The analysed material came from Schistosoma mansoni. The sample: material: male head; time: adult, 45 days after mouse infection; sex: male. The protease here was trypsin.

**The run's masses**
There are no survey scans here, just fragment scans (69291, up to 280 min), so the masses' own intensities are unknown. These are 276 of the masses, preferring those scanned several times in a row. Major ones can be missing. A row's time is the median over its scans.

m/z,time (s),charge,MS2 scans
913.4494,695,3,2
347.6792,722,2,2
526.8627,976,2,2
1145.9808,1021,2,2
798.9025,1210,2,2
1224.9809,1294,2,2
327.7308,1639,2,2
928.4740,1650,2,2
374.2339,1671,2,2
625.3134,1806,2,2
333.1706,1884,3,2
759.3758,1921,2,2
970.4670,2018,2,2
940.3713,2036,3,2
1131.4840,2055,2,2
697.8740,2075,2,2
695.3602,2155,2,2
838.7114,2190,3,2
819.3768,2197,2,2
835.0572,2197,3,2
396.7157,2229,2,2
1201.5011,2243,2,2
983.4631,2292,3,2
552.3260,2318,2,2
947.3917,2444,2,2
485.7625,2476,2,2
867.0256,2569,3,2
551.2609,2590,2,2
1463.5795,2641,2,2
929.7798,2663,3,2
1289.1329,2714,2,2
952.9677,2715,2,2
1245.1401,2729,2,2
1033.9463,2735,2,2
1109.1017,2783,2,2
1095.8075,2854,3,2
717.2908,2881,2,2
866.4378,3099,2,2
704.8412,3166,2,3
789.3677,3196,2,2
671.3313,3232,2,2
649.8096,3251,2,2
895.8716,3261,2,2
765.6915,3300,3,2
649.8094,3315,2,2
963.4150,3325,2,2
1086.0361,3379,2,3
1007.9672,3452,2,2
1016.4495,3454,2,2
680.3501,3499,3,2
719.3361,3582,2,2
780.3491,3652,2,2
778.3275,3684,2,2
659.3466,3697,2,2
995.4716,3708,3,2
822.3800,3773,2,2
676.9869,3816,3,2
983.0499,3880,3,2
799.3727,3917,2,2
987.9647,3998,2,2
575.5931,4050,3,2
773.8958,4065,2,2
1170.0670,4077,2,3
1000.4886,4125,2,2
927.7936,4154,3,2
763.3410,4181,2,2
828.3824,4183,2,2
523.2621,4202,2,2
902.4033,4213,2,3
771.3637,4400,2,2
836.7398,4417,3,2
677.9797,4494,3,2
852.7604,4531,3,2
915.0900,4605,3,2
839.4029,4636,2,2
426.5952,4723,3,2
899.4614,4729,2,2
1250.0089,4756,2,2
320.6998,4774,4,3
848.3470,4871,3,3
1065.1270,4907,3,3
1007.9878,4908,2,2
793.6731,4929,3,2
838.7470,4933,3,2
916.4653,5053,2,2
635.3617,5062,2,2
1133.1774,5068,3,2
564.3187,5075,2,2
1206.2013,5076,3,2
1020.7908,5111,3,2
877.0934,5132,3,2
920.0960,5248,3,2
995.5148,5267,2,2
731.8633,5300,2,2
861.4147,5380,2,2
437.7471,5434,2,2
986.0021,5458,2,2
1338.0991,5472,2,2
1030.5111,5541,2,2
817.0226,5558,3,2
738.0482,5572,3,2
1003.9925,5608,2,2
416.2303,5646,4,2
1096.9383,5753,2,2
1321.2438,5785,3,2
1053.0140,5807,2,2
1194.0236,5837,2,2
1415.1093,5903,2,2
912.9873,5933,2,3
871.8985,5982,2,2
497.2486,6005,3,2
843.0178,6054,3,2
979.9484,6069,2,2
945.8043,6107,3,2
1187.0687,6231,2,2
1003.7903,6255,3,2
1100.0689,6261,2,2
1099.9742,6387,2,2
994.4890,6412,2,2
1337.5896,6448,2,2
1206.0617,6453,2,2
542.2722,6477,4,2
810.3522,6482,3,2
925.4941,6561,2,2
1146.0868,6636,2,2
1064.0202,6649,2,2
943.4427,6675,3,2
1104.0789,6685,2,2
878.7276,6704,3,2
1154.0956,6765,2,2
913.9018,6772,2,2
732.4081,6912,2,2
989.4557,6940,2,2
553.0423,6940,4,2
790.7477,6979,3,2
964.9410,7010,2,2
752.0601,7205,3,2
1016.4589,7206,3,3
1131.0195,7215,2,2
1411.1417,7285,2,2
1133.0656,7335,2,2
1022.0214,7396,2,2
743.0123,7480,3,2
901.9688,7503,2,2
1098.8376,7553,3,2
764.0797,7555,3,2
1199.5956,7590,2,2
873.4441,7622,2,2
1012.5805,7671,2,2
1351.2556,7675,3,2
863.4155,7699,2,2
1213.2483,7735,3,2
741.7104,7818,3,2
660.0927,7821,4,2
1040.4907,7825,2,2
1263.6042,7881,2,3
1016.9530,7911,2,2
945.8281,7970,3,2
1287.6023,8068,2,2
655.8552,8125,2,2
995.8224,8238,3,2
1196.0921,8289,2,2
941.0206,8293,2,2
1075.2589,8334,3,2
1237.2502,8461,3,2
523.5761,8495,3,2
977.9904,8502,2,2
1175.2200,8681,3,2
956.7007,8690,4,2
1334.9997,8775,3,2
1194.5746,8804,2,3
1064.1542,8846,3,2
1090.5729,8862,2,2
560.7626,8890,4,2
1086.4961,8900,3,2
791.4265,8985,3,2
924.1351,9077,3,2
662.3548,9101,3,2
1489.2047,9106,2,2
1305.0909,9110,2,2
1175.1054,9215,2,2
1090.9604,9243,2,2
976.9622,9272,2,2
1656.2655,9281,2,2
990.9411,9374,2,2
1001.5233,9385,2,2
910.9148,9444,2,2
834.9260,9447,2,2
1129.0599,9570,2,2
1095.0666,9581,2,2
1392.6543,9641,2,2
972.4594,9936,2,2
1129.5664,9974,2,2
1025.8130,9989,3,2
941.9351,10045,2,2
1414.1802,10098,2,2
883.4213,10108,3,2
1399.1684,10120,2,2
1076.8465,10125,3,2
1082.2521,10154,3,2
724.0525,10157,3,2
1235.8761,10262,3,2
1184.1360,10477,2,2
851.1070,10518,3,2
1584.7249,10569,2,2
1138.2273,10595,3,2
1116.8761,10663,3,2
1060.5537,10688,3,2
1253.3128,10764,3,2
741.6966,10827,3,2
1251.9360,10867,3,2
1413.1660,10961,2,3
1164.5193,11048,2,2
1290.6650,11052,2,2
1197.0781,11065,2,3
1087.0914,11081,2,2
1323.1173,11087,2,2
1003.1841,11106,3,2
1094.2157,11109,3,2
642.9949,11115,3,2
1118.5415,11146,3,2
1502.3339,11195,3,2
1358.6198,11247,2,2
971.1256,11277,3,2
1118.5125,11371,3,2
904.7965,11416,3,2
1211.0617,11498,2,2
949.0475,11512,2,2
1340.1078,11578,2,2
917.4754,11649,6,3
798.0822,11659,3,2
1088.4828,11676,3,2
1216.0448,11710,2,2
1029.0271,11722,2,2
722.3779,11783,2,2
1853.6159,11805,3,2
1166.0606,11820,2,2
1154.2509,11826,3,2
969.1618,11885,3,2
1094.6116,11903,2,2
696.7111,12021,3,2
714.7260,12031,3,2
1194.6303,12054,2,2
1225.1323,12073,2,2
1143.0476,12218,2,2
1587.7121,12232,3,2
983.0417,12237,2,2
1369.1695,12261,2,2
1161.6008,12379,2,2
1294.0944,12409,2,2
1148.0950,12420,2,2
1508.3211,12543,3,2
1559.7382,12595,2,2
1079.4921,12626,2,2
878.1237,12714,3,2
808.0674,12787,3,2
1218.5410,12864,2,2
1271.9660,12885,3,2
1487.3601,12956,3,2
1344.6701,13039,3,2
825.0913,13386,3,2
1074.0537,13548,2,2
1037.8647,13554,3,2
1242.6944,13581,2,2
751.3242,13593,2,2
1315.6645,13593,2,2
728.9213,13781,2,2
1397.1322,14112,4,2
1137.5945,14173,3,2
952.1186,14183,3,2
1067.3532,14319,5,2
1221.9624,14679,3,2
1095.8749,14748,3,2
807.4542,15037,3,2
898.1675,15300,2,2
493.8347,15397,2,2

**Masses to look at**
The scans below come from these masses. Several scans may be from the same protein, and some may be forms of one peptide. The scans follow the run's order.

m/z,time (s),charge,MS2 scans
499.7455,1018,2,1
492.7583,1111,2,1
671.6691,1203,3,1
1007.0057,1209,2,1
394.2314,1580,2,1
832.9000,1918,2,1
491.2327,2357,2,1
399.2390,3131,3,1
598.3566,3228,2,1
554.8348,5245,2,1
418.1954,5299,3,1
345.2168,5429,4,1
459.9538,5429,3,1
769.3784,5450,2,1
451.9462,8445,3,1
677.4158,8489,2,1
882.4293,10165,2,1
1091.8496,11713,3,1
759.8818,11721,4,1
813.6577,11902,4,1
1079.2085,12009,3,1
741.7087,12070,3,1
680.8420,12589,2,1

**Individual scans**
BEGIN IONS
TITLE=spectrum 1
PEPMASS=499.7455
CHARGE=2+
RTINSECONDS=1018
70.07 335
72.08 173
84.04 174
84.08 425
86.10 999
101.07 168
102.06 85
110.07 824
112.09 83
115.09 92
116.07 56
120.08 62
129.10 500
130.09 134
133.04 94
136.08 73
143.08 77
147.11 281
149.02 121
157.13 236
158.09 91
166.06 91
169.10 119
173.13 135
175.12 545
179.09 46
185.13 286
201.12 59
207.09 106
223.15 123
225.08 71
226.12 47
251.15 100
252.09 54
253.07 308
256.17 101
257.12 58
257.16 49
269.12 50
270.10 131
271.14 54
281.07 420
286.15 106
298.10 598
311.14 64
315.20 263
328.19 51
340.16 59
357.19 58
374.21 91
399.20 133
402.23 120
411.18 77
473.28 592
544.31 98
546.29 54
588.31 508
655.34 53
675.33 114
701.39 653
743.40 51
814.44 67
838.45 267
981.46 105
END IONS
Call: C[Carbamidomethyl]HLDVAQR - 0.99
Source protein: 40S ribosomal protein S7 (G4VDK2)
Matched peaks:
- y1, 175.12
- y3, 374.21
- y4, 473.28
- y5, 588.31
- y6, 701.39
- y7, 838.45
- b2, 298.10
- b3, 411.18
- y1-NH3, 158.09
- y2-NH3, 286.15
- y3-NH3, 357.19
- a1, 133.04
- a2, 270.10
- int. HL-CO, 223.15
- int. HL, 251.15
- int. LDV, 328.19
- imm(V), 72.08
- imm(Q-NH3), 84.04
- imm(L/I), 86.10
- imm(Q), 101.07
- imm(H), 110.07
- imm(R-NH3), 112.09
Probably co-isolated: IAAAQAASPAK/2 at m/z 499.79, with y1 147.11, b2 185.13, b3 256.17, y3 315.20, y4 402.23, y6 544.31, y8 743.40, y9 814.44

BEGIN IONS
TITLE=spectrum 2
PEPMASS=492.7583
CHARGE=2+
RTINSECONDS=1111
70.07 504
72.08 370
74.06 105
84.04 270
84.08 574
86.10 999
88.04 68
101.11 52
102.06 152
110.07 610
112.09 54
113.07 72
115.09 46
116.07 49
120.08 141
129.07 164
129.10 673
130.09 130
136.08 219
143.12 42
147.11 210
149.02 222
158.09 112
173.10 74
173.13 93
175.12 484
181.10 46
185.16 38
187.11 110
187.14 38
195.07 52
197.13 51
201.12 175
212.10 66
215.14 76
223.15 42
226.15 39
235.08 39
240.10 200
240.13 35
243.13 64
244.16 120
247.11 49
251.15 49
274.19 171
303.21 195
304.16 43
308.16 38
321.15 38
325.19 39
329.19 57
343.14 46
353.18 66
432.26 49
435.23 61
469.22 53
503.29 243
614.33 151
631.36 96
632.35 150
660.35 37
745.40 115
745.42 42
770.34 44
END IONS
Call: [Gln->pyro-Glu]-QQLEEARK - 0.75; else something unlisted - 0.25
Source protein: Nesprin-1 (A0A5K4F341), if the peptide is right
Matched peaks:
- y1, 147.11
- y2, 303.21
- y4, 503.29
- y5, 632.35
- y6, 745.42
- b2, 240.10
- b3, 353.18
- y1-H2O, 129.10
- y1-NH3, 130.09
- y5-H2O, 614.33
- y5-NH3 2+, 308.16
- a1, 84.04
- a2, 212.10
- a3, 325.19
- imm(K-NH3), 84.08
- imm(L/I), 86.10
- imm(K), 101.11
- imm(E), 102.06
- imm(R-NH3), 112.09

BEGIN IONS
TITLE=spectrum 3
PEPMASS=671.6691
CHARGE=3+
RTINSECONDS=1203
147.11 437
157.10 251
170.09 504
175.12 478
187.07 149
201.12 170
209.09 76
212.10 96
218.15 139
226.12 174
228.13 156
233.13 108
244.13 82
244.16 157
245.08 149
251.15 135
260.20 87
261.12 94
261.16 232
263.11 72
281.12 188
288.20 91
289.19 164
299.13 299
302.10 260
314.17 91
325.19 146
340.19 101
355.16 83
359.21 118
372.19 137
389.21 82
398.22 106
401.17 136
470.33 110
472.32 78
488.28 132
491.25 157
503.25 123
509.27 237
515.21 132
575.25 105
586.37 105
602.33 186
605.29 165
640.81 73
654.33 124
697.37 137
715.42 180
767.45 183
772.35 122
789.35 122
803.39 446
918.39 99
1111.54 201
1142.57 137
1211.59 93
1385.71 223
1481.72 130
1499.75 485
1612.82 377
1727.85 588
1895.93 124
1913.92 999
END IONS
Call: VGEDINSRPNKPTNSDAAK - 0.99
Source protein: Charged multivesicular body protein 7 (A0A3Q0KED2)
Matched peaks:
- y1, 147.11
- y2, 218.15
- y3, 289.19
- y5, 491.25
- y6, 605.29
- y8, 803.39
- y11, 1142.57
- y13, 1385.71
- y14, 1499.75
- y15, 1612.82
- y16, 1727.85
- y18, 1913.92
- b2, 157.10
- b4, 401.17
- b12 2+, 654.33
- y2-NH3, 201.12
- y14-H2O, 1481.72
- y18-H2O, 1895.93
- int. GE, 187.07
- int. PN, 212.10
- int. IN, 228.13
- int. ED, 245.08
- int. GED, 302.10
- int. PTNSD, 515.21

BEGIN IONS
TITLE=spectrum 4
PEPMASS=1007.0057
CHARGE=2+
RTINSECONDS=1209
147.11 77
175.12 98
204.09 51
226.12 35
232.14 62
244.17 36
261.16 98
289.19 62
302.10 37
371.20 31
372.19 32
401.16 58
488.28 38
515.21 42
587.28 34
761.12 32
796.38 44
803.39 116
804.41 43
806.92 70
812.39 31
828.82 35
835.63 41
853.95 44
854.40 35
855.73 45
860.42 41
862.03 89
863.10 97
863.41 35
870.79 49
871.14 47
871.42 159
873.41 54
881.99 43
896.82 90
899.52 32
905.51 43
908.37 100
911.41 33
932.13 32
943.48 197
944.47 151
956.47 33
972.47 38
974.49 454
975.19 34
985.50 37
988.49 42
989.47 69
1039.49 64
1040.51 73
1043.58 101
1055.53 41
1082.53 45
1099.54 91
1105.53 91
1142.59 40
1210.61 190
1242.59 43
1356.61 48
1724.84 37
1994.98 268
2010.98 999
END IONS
The same neutral mass as scan 3, at another charge and at about the same time. The peaks in common include scan 3's b4, y1, y3, y8 and y11.
Call: VGEDINSRPNKPTNSDAAK - 0.90
Source protein: Charged multivesicular body protein 7 (A0A3Q0KED2)
Matched peaks:
- y1, 147.11
- y3, 289.19
- y8, 803.39
- y11, 1142.59
- y15 2+, 806.92
- b4, 401.16
- b8, 871.42
- b10, 1082.53
- b11, 1210.61
- b16, 1724.84
- y6-H2O, 587.28
- b8-NH3, 854.40
- b15-H2O 2+, 796.38

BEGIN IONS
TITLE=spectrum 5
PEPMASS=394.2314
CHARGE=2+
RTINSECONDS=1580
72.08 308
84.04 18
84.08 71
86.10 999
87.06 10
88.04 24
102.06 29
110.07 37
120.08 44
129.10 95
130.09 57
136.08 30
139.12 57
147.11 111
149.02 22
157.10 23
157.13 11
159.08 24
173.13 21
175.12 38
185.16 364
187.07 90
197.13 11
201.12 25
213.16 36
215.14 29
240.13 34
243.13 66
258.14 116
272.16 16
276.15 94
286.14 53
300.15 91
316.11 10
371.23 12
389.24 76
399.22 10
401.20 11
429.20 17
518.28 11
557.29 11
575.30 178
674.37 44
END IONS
Call: LVGELEK - 0.99
Source protein: 40S ribosomal protein S7 (G4VDK2)
Matched peaks:
- y1, 147.11
- y2, 276.15
- y3, 389.24
- y4, 518.28
- y5, 575.30
- y6, 674.37
- b2, 213.16
- b4, 399.22
- y1-H2O, 129.10
- y1-NH3, 130.09
- y2-H2O, 258.14
- y3-H2O, 371.23
- y5-H2O, 557.29
- a2, 185.16
- int. VG, 157.10
- int. GE-CO, 159.08
- int. GE, 187.07
- int. EL-CO, 215.14
- int. EL, 243.13
- int. VGE, 286.14
- int. GEL, 300.15
- int. GELE, 429.20
- imm(V), 72.08
- imm(E-H2O), 84.04
- imm(K-NH3), 84.08
- imm(L/I), 86.10
- imm(E), 102.06

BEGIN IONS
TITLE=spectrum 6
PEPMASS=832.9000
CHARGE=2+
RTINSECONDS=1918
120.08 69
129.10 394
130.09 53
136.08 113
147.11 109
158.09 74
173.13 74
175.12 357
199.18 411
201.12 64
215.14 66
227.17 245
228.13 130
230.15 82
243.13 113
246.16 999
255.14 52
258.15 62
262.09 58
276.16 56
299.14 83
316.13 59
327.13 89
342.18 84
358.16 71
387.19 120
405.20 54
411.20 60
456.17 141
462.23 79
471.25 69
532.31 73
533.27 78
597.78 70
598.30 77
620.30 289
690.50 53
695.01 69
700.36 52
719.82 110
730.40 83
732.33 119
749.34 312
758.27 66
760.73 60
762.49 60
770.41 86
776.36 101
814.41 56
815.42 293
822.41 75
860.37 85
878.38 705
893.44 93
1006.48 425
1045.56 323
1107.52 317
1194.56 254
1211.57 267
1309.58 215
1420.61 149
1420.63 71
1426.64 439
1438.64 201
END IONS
Call: LLEDSTKEESATDAR - 0.99
Source protein: C2H2-type domain-containing protein (A0A5K4F0M7)
Matched peaks:
- y1, 175.12
- y2, 246.16
- y4, 462.23
- y5, 533.27
- y6, 620.30
- y7, 749.34
- y8, 878.38
- y9, 1006.48
- y10, 1107.52
- y11, 1194.56
- y11 2+, 597.78
- y12, 1309.58
- y13, 1438.64
- y13 2+, 719.82
- y14 2+, 776.36
- b2, 227.17
- b4, 471.25
- y1-NH3, 158.09
- y8-H2O, 860.37
- y13-H2O, 1420.61
- a2, 199.18
- int. LE-CO, 215.14
- int. TK, 230.15
- int. LE, 243.13
- int. KE, 258.15
- int. LED, 358.16
- int. KEE, 387.19

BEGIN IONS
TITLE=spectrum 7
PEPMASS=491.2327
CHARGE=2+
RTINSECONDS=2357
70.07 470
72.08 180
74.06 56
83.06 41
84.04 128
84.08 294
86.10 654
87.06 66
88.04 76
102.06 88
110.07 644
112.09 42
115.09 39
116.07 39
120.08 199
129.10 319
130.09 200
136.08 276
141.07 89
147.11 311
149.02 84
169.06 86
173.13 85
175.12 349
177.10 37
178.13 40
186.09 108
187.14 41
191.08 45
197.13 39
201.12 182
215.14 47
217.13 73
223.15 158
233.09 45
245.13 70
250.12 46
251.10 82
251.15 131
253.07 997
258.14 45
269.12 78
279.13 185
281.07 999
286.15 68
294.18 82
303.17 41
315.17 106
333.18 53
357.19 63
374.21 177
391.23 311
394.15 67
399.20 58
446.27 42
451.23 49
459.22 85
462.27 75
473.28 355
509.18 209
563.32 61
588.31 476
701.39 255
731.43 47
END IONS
Against scan 1, this peptide measures about 17.03 Da lighter. Shared peaks include scan 1's y1, y3, y4, y5 and y6. Shifted by that mass: scan 1's b2 to 281.07, b3 to 394.15.
Call: C[Pyro-carbamidomethyl]HLDVAQR - 0.75; else something unlisted - 0.25
Source protein: 40S ribosomal protein S7 (G4VDK2), if the peptide is right
Matched peaks:
- y1, 175.12
- y2, 303.17
- y3, 374.21
- y4, 473.28
- y5, 588.31
- y6, 701.39
- b2, 281.07
- b3, 394.15
- b4, 509.18
- y2-NH3, 286.15
- y3-NH3, 357.19
- a2, 253.07
- int. HL-CO, 223.15
- int. HL, 251.15
- imm(V), 72.08
- imm(Q-NH3), 84.04
- imm(L/I), 86.10
- imm(D), 88.04
- imm(H), 110.07
- imm(R-NH3), 112.09

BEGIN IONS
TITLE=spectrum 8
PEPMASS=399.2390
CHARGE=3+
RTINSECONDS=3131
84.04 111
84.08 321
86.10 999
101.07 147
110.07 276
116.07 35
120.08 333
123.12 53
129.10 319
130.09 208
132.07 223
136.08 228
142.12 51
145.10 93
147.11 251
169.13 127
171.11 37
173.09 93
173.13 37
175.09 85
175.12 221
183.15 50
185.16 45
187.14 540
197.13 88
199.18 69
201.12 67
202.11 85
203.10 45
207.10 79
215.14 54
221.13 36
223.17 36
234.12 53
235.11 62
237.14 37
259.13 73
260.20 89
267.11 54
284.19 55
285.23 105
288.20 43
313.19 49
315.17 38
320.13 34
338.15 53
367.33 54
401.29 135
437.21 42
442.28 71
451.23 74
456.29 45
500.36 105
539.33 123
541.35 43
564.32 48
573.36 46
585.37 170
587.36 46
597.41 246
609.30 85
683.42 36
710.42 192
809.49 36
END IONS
Call: TLTAVHEAILK - 0.99
Source protein: 40S ribosomal protein S7 (G4VDK2)
Matched peaks:
- y1, 147.11
- y2, 260.20
- y3 2+, 187.14
- y5, 573.36
- y6, 710.42
- y7, 809.49
- b2, 215.14
- y1-H2O, 129.10
- y1-NH3, 130.09
- b2-H2O, 197.13
- int. HEA-H2O, 320.13
- int. HEA, 338.15
- int. AVHE, 437.21
- int. HEAI, 451.23
- imm(E-H2O), 84.04
- imm(K-NH3), 84.08
- imm(L/I), 86.10
- imm(H), 110.07

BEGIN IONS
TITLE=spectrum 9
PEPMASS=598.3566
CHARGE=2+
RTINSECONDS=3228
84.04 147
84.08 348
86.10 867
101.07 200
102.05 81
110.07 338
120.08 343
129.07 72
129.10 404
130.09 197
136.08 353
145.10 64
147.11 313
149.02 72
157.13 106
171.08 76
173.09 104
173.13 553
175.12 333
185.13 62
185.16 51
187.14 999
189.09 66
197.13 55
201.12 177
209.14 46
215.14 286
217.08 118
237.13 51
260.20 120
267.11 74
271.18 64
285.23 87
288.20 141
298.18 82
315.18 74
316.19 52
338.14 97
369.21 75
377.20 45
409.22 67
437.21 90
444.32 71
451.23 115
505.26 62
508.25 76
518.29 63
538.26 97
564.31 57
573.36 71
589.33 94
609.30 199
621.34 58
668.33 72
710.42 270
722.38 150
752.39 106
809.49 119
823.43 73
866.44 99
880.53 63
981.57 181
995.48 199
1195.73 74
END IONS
Same neutral mass as scan 8, in a different charge state, but 2 min later. Recurring here: that scan's b2, y1, y2, y5, y6 and y7.
Call: TLTAVHEAILK - 0.99
Source protein: 40S ribosomal protein S7 (G4VDK2)
Matched peaks:
- y1, 147.11
- y2, 260.20
- y4, 444.32
- y5, 573.36
- y6, 710.42
- y7, 809.49
- y8, 880.53
- y9, 981.57
- b2, 215.14
- b3, 316.19
- b7, 752.39
- b8, 823.43
- y1-H2O, 129.10
- y1-NH3, 130.09
- b2-H2O, 197.13
- b3-H2O, 298.18
- b4-H2O, 369.21
- a2, 187.14
- int. TA-CO, 145.10
- int. AI-CO, 157.13
- int. TA, 173.09
- int. AI, 185.13
- int. VH-CO, 209.14
- int. VH, 237.13
- int. HE, 267.11
- int. HEA, 338.14
- int. TAVH, 409.22
- int. AVHE, 437.21
- int. HEAI, 451.23
- imm(E-H2O), 84.04
- imm(K-NH3), 84.08
- imm(L/I), 86.10
- imm(E), 102.05
- imm(H), 110.07
Probably co-isolated: TVENYATEIR/2 at m/z 598.30, with y1 175.12, b2 201.12, y2 288.20, y4 518.29, y5 589.33, y7 866.44, y8 995.48

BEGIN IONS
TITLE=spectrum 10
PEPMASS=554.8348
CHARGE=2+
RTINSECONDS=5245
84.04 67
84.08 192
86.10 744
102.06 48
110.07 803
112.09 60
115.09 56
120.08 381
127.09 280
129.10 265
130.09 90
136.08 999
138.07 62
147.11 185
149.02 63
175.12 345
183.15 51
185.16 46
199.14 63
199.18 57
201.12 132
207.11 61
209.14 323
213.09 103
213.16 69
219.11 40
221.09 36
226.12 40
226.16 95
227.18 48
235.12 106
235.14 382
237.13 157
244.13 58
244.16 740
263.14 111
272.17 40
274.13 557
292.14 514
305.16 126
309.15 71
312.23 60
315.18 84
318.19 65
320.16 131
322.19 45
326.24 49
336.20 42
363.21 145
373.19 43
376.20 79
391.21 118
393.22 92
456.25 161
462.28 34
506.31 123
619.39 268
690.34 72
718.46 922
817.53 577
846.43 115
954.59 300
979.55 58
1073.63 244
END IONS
Call: GPHVVLLAFR - 0.99
Source protein: 40S ribosomal protein S7 (G4VDK2)
Matched peaks:
- y1, 175.12
- y2, 322.19
- y3, 393.22
- y4, 506.31
- y5, 619.39
- y6, 718.46
- y7, 817.53
- y8, 954.59
- b3, 292.14
- b4, 391.21
- y2-NH3, 305.16
- y3-NH3, 376.20
- b3-H2O, 274.13
- a2, 127.09
- a4, 363.21
- int. VL-CO, 185.16
- int. VV, 199.14
- int. LL-CO, 199.18
- int. HV-CO, 209.14
- int. VL, 213.16
- int. AF, 219.11
- int. LL, 227.18
- int. PH, 235.12
- int. HV, 237.13
- int. VVL, 312.23
- int. VLL, 326.24
- int. HVV, 336.20
- imm(L/I), 86.10
- imm(H), 110.07
- imm(R-NH3), 112.09
- imm(F), 120.08

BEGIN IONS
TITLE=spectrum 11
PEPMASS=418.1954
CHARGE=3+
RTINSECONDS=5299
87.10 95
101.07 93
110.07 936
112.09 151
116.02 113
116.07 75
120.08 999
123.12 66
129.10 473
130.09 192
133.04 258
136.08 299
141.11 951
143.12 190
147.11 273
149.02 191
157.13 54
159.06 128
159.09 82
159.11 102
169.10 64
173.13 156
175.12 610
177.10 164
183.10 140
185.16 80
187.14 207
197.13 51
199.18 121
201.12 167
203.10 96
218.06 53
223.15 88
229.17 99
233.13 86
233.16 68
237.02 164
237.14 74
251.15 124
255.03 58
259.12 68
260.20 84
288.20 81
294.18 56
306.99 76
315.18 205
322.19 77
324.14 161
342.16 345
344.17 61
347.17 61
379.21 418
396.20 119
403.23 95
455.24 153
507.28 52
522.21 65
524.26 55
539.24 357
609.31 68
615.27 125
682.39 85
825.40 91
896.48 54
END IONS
Call: GFHLC[Carbamidomethyl]VC[Carbamidomethyl]GFR - 0.99
Source protein: C2H2-type domain-containing protein (A0A5K4F0M7)
Matched peaks:
- y1, 175.12
- y2, 322.19
- y3, 379.21
- y4, 539.24
- b3, 342.16
- b4, 455.24
- b5, 615.27
- y4-NH3, 522.21
- b3-H2O, 324.14
- a2, 177.10
- imm(H), 110.07
- imm(R-NH3), 112.09
- imm(F), 120.08
- imm(C(cam)), 133.04

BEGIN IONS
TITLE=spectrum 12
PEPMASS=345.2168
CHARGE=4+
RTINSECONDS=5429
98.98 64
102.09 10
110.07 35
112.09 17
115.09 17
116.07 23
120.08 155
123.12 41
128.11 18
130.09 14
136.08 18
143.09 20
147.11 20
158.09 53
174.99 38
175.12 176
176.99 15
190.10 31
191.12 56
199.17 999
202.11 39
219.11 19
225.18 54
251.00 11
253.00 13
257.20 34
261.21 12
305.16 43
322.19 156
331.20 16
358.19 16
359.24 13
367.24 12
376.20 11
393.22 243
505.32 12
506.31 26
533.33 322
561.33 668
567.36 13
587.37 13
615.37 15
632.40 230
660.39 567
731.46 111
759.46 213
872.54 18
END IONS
Compared with scan 10, this peptide measures about 269.18 Da heavier. Recurring here: that scan's y1, y2, y3 and y4. Shifted by that mass: scan 10's b3 to 561.33 (b5 here), b4 to 660.39 (b6 here).
Call: LRGPHVVLLAFR - 0.99
Source protein: 40S ribosomal protein S7 (G4VDK2)
Matched peaks:
- y1, 175.12
- y2, 322.19
- y3, 393.22
- y4, 506.31
- b5, 561.33
- b6, 660.39
- b7, 759.46
- y1-NH3, 158.09
- y2-NH3, 305.16
- y3-NH3, 376.20
- a5, 533.33
- a6, 632.40
- a7, 731.46
- int. AF-CO, 191.12
- int. AF, 219.11
- imm(H), 110.07
- imm(R-NH3), 112.09
- imm(F), 120.08

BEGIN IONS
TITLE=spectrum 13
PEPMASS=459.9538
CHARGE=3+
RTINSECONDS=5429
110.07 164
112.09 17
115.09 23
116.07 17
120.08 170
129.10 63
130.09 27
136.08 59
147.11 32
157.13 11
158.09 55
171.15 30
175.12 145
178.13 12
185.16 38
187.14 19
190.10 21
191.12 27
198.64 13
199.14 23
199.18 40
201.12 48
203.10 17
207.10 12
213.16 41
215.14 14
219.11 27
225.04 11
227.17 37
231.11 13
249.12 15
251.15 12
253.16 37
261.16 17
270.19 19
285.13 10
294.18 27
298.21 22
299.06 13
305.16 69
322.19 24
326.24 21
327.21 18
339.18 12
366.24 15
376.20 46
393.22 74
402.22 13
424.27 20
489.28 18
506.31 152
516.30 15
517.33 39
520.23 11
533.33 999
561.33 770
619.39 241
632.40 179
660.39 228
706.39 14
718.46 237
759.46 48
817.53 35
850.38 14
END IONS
Same neutral mass as scan 12, in a different charge state and at about the same time. The peaks in common include scan 12's b5, b6, b7, y1, y2, y3 and y4.
Call: LRGPHVVLLAFR - 0.99
Source protein: 40S ribosomal protein S7 (G4VDK2)
Matched peaks:
- y1, 175.12
- y2, 322.19
- y3, 393.22
- y4, 506.31
- y5, 619.39
- y6, 718.46
- y7, 817.53
- b2, 270.19
- b3, 327.21
- b4, 424.27
- b5, 561.33
- b6, 660.39
- b7, 759.46
- y1-NH3, 158.09
- y2-NH3, 305.16
- y3-NH3, 376.20
- y4-NH3, 489.28
- b2-NH3, 253.16
- a5, 533.33
- a6, 632.40
- int. VV-CO, 171.15
- int. VL-CO, 185.16
- int. AF-CO, 191.12
- int. VV, 199.14
- int. LL-CO, 199.18
- int. VL, 213.16
- int. AF, 219.11
- int. LL, 227.17
- int. LLA, 298.21
- int. VLL, 326.24
- imm(H), 110.07
- imm(R-NH3), 112.09
- imm(F), 120.08

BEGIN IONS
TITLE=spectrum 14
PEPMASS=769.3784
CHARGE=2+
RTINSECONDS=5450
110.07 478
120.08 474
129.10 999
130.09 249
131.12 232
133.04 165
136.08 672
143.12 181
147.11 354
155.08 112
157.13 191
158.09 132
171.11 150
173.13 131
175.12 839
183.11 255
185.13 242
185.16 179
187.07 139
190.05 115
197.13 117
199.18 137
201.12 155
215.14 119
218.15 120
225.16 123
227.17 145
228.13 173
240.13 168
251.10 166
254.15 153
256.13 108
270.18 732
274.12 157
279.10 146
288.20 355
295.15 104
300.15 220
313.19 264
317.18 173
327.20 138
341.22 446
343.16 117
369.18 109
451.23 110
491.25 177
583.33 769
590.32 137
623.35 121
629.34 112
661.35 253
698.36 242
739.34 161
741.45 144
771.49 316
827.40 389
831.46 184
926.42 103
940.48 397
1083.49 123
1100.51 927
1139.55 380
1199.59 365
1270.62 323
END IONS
Call: ADLVGADDIENHLR - 0.65; else something unlisted - 0.35
Source protein: C2H2-type domain-containing protein (A0A5K4F0M7), if the peptide is right
Matched peaks:
- y1, 175.12
- y2, 288.20
- y10, 1139.55
- b2, 187.07
- b3, 300.15
- y1-NH3, 158.09
- imm(H), 110.07

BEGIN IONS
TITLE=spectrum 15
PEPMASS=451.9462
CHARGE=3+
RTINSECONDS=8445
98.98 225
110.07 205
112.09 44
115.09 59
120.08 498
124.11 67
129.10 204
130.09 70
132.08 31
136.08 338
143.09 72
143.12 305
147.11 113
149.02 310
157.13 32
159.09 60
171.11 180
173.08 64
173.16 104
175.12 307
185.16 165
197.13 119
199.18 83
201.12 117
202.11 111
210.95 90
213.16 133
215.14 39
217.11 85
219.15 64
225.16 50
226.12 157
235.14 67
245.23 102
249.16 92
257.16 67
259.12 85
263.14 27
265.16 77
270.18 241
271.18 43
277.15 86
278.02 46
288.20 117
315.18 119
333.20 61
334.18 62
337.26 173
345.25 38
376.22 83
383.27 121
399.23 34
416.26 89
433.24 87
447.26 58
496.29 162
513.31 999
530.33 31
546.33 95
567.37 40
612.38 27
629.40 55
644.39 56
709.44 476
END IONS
Call: AVVIYVPVPQLR - 0.99
Source protein: 40S ribosomal protein S7 (G4VDK2)
Matched peaks:
- y1, 175.12
- y2, 288.20
- y3, 416.26
- y4, 513.31
- y4 2+, 257.16
- y5, 612.38
- y6, 709.44
- b2, 171.11
- b3, 270.18
- b4, 383.27
- b5, 546.33
- y2-NH3, 271.18
- y3-NH3, 399.23
- y4-NH3, 496.29
- a2, 143.12
- int. VI-CO, 185.16
- int. VP, 197.13
- int. VI, 213.16
- int. PQ, 226.12
- int. YV-CO, 235.14
- int. IY-CO, 249.16
- int. YV, 263.14
- int. IY, 277.15
- int. VIY, 376.22
- imm(R-NH3), 112.09
- imm(Y), 136.08

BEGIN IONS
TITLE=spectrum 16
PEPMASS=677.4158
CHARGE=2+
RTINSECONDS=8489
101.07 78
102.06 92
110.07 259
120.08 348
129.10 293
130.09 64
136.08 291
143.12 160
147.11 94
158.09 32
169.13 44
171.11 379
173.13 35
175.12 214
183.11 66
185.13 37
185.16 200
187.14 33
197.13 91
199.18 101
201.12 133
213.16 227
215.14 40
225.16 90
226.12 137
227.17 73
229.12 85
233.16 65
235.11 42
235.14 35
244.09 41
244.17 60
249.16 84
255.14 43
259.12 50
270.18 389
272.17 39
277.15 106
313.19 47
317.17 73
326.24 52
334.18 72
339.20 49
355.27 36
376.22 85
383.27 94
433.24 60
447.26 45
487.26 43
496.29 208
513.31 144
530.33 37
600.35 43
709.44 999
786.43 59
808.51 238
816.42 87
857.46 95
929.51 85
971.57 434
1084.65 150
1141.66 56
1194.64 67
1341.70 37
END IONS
Same neutral mass as scan 15, at another charge. The peaks in common include scan 15's b2, b3, b4, y1, y4 and y6.
Call: AVVIYVPVPQLR - 0.99
Source protein: 40S ribosomal protein S7 (G4VDK2)
Matched peaks:
- y1, 175.12
- y4, 513.31
- y6, 709.44
- y7, 808.51
- y8, 971.57
- y9, 1084.65
- b2, 171.11
- b3, 270.18
- b4, 383.27
- y1-NH3, 158.09
- y4-NH3, 496.29
- a2, 143.12
- a4, 355.27
- int. VP-CO, 169.13
- int. VI-CO, 185.16
- int. VP, 197.13
- int. VI, 213.16
- int. PQ, 226.12
- int. IY-CO, 249.16
- int. IY, 277.15
- int. PQL, 339.20
- int. VIY, 376.22
- imm(Q), 101.07
- imm(Y), 136.08

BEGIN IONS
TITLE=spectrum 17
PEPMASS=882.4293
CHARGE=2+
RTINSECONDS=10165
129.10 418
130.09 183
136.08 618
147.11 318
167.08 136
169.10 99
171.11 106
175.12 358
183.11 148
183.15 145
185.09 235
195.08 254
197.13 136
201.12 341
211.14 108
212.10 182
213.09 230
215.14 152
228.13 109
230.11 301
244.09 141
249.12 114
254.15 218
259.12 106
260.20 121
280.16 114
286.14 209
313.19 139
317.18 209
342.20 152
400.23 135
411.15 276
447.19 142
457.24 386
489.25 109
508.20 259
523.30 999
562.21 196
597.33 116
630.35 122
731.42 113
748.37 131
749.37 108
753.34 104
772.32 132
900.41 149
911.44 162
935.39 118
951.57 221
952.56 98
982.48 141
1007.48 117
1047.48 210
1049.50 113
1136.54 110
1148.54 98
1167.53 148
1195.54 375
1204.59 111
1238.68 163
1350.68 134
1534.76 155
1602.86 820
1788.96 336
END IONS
Call: TQPSFDDLESELAALK - 0.90
Source protein: Charged multivesicular body protein 7 (A0A3Q0KED2)
Matched peaks:
- y1, 147.11
- y2, 260.20
- y7, 731.42
- y12, 1350.68
- y14, 1534.76
- b2, 230.11
- y1-H2O, 129.10
- y1-NH3, 130.09
- b2-H2O, 212.10
- b2-NH3, 213.09

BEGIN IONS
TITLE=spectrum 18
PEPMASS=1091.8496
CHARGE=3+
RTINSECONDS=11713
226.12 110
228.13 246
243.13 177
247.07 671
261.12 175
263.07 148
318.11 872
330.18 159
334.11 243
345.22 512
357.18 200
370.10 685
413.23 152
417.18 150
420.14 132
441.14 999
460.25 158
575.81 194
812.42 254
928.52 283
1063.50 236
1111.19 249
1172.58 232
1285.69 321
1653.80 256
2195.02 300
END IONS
Call: no peptide assigned
Seems to contain ions of: DMAVATGGIVFGDEADM[Oxidation]YKLEDVQLQDLGR/3 at m/z 1091.52, with b2 247.07, b3 318.11, y3 345.22, b4 417.18, y4 460.25, y8 928.52

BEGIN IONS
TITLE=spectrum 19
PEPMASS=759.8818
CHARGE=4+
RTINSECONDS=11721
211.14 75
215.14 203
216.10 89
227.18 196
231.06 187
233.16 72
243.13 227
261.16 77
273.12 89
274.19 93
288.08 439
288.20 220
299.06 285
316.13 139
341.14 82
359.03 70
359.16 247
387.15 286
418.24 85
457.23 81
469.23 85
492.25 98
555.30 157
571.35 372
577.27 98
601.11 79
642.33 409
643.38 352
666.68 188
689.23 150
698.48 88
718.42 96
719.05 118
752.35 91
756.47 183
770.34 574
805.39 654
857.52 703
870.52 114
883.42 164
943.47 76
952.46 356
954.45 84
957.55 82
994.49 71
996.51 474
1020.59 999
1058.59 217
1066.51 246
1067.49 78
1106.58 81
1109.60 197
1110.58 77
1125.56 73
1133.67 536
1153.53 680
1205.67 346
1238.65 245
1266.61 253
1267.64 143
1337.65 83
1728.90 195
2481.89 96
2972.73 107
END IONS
Call: LLPHSAVYDIELFNSALSNFYSHAATR - 0.99
Source protein: Charged multivesicular body protein 7 (A0A3Q0KED2)
Matched peaks:
- y4, 418.24
- y5, 555.30
- y6, 642.33
- y7, 805.39
- y8, 952.46
- y9, 1066.51
- y10, 1153.53
- y10 2+, 577.27
- y11, 1266.61
- y12, 1337.65
- b2, 227.18
- b7, 718.42
- b9, 996.51
- b10, 1109.60
- b11, 1238.65
- int. NSA, 273.12
- int. PHSAV, 492.25

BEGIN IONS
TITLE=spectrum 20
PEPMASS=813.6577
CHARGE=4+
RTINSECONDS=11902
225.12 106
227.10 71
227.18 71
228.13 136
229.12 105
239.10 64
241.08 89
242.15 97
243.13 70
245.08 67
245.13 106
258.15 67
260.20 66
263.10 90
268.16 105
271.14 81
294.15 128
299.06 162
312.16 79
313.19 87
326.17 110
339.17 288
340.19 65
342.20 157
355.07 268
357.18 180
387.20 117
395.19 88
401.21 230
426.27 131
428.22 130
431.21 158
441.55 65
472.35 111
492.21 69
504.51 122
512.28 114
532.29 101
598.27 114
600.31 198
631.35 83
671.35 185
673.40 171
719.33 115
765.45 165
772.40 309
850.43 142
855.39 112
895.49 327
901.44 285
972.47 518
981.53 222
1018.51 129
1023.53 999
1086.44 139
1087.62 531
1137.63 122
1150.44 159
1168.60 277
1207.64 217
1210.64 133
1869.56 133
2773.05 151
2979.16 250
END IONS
Call: KPVTPLEEEIAQAIIDLQIHDDWSDTM[Oxidation]K - 0.90
Source protein: 40S ribosomal protein S7 (G4VDK2)
Matched peaks:
- y2, 294.15
- y3, 395.19
- y9, 1150.44
- b4, 426.27
- b7, 765.45
- b9, 1023.53
- b9 2+, 512.28
- b11, 1207.64
- y4-H2O, 492.21
- y6-CH4SO, 719.33
- y9-CH4SO, 1086.44
- b21-H2O 2+, 1168.60

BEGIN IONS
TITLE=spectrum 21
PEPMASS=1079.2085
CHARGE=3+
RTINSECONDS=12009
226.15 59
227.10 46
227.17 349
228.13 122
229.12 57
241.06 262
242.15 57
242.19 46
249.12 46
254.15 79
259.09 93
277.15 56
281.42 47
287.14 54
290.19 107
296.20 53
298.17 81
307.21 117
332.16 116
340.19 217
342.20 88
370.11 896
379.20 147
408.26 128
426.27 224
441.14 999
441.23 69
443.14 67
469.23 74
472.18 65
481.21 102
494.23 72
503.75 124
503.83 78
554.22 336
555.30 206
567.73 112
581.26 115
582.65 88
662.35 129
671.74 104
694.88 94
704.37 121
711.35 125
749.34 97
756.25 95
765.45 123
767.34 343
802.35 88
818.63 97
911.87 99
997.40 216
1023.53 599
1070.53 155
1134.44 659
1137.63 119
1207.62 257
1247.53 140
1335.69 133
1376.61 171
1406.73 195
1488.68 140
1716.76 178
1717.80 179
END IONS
Relative to scan 20, this peptide measures about 16.00 Da lighter. The peaks in common include that scan's b4, b7 and b9. Shifted by that mass: scan 20's y3 to 379.20, y9 to 1134.44.
Call: KPVTPLEEEIAQAIIDLQIHDDWSDTMK - 0.99
Source protein: 40S ribosomal protein S7 (G4VDK2)
Matched peaks:
- y3, 379.20
- y4, 494.23
- y5, 581.26
- y6, 767.34
- y8, 997.40
- y9, 1134.44
- y9 2+, 567.73
- y10, 1247.53
- y12, 1488.68
- y13 2+, 802.35
- b2, 226.15
- b4, 426.27
- b7, 765.45
- b9, 1023.53
- b12, 1335.69
- b13, 1406.73
- b3-H2O, 307.21
- b4-H2O, 408.26
- b9-NH3 2+, 503.75
- b13-H2O 2+, 694.88
- int. PVT, 298.17
- int. PLE, 340.19
- int. IID, 342.20
- int. TPLE, 441.23
- int. PLEE, 469.23
- int. PLEEEI, 711.35

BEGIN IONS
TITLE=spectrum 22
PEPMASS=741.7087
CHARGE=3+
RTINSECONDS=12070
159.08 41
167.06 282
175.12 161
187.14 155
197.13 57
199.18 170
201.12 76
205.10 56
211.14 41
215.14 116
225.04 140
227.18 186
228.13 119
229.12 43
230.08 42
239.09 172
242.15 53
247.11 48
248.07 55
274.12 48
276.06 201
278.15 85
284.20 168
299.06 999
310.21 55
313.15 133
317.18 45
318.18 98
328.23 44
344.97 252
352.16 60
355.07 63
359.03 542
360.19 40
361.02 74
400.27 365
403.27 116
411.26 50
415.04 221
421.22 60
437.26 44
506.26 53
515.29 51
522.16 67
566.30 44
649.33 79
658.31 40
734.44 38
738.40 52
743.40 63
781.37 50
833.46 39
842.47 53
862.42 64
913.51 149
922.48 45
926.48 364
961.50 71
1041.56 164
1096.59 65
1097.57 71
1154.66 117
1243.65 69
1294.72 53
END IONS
Call: DC[Carbamidomethyl]YTILTLFGLPSHVIDMK - 0.90
Source protein: C2H2-type domain-containing protein (A0A5K4F0M7)
Matched peaks:
- y2, 278.15
- y4, 506.26
- y8, 926.48
- y10, 1096.59
- y11, 1243.65
- y15 2+, 842.47
- b2, 276.06
- y15-H2O 2+, 833.46
- b4-H2O, 522.16
- a2, 248.07

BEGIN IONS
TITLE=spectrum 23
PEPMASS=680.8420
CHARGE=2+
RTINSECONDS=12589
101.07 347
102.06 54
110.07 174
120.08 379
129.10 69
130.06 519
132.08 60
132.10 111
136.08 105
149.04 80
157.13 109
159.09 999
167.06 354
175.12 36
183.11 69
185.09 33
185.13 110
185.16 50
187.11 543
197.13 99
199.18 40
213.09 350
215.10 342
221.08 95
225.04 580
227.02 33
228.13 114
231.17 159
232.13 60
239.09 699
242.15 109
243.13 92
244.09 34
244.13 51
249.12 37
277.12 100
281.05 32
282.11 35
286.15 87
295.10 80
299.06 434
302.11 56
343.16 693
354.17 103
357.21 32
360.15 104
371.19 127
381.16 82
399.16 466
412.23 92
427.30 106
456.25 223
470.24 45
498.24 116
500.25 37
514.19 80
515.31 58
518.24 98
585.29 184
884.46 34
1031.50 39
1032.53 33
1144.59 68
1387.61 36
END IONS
Call: DVQIEFPDWVL - 0.99
Source protein: 40S ribosomal protein S7 (G4VDK2)
Matched peaks:
- y1, 132.10
- y2, 231.17
- b2, 215.10
- b3, 343.16
- b4, 456.25
- b5, 585.29
- a2, 187.11
- int. FPD, 360.15
- int. PDW, 399.16
- int. PDWV, 498.24
- imm(Q), 101.07
- imm(E), 102.06
- imm(F), 120.08
- imm(W), 159.09

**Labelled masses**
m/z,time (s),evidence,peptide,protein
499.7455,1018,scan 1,C[Carbamidomethyl]HLDVAQR,40S ribosomal protein S7 (G4VDK2)
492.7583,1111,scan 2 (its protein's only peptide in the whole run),[Gln->pyro-Glu]-QQLEEARK (uncertain),"Nesprin-1 (A0A5K4F341), if the peptide is right (rests on one peptide)"
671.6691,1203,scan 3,VGEDINSRPNKPTNSDAAK,Charged multivesicular body protein 7 (A0A3Q0KED2)
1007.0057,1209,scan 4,VGEDINSRPNKPTNSDAAK,Charged multivesicular body protein 7 (A0A3Q0KED2)
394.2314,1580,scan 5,LVGELEK,40S ribosomal protein S7 (G4VDK2)
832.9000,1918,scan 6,LLEDSTKEESATDAR,C2H2-type domain-containing protein (A0A5K4F0M7)
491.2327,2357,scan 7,C[Pyro-carbamidomethyl]HLDVAQR (uncertain),"40S ribosomal protein S7 (G4VDK2), if the peptide is right"
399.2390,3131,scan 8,TLTAVHEAILK,40S ribosomal protein S7 (G4VDK2)
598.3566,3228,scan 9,TLTAVHEAILK,40S ribosomal protein S7 (G4VDK2)
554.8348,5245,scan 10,GPHVVLLAFR,40S ribosomal protein S7 (G4VDK2)
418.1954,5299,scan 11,GFHLC[Carbamidomethyl]VC[Carbamidomethyl]GFR,C2H2-type domain-containing protein (A0A5K4F0M7)
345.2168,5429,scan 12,LRGPHVVLLAFR,40S ribosomal protein S7 (G4VDK2)
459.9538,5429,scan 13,LRGPHVVLLAFR,40S ribosomal protein S7 (G4VDK2)
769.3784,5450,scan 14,ADLVGADDIENHLR (uncertain),"C2H2-type domain-containing protein (A0A5K4F0M7), if the peptide is right"
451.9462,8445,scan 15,AVVIYVPVPQLR,40S ribosomal protein S7 (G4VDK2)
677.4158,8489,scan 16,AVVIYVPVPQLR,40S ribosomal protein S7 (G4VDK2)
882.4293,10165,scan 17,TQPSFDDLESELAALK,Charged multivesicular body protein 7 (A0A3Q0KED2)
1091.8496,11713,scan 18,unknown,-
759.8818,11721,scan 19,LLPHSAVYDIELFNSALSNFYSHAATR,Charged multivesicular body protein 7 (A0A3Q0KED2)
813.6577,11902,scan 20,KPVTPLEEEIAQAIIDLQIHDDWSDTM[Oxidation]K,40S ribosomal protein S7 (G4VDK2)
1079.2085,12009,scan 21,KPVTPLEEEIAQAIIDLQIHDDWSDTMK,40S ribosomal protein S7 (G4VDK2)
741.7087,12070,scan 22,DC[Carbamidomethyl]YTILTLFGLPSHVIDMK,C2H2-type domain-containing protein (A0A5K4F0M7)
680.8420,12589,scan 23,DVQIEFPDWVL,40S ribosomal protein S7 (G4VDK2)

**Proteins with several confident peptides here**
- Scans 1, 5, 8, 9, 10, 12, 13, 15, 16, 20, 21 and 23: 8 peptides of 40S ribosomal protein S7 (G4VDK2). These scans cover residues 21-48, 65-76, 85-91, 93-104, 127-137, 162-169 and 190-200 of its 200 residues. Scan 7 may belong here too.
- Scans 3, 4, 17 and 19: 3 peptides of Charged multivesicular body protein 7 (A0A3Q0KED2). These scans cover residues 176-202, 234-252 and 422-437 of its 463 residues.
- Scans 6, 11 and 22: 3 peptides of C2H2-type domain-containing protein (A0A5K4F0M7). These scans cover residues 434-443, 489-507 and 519-533 of its 582 residues. Scan 14 may belong here too.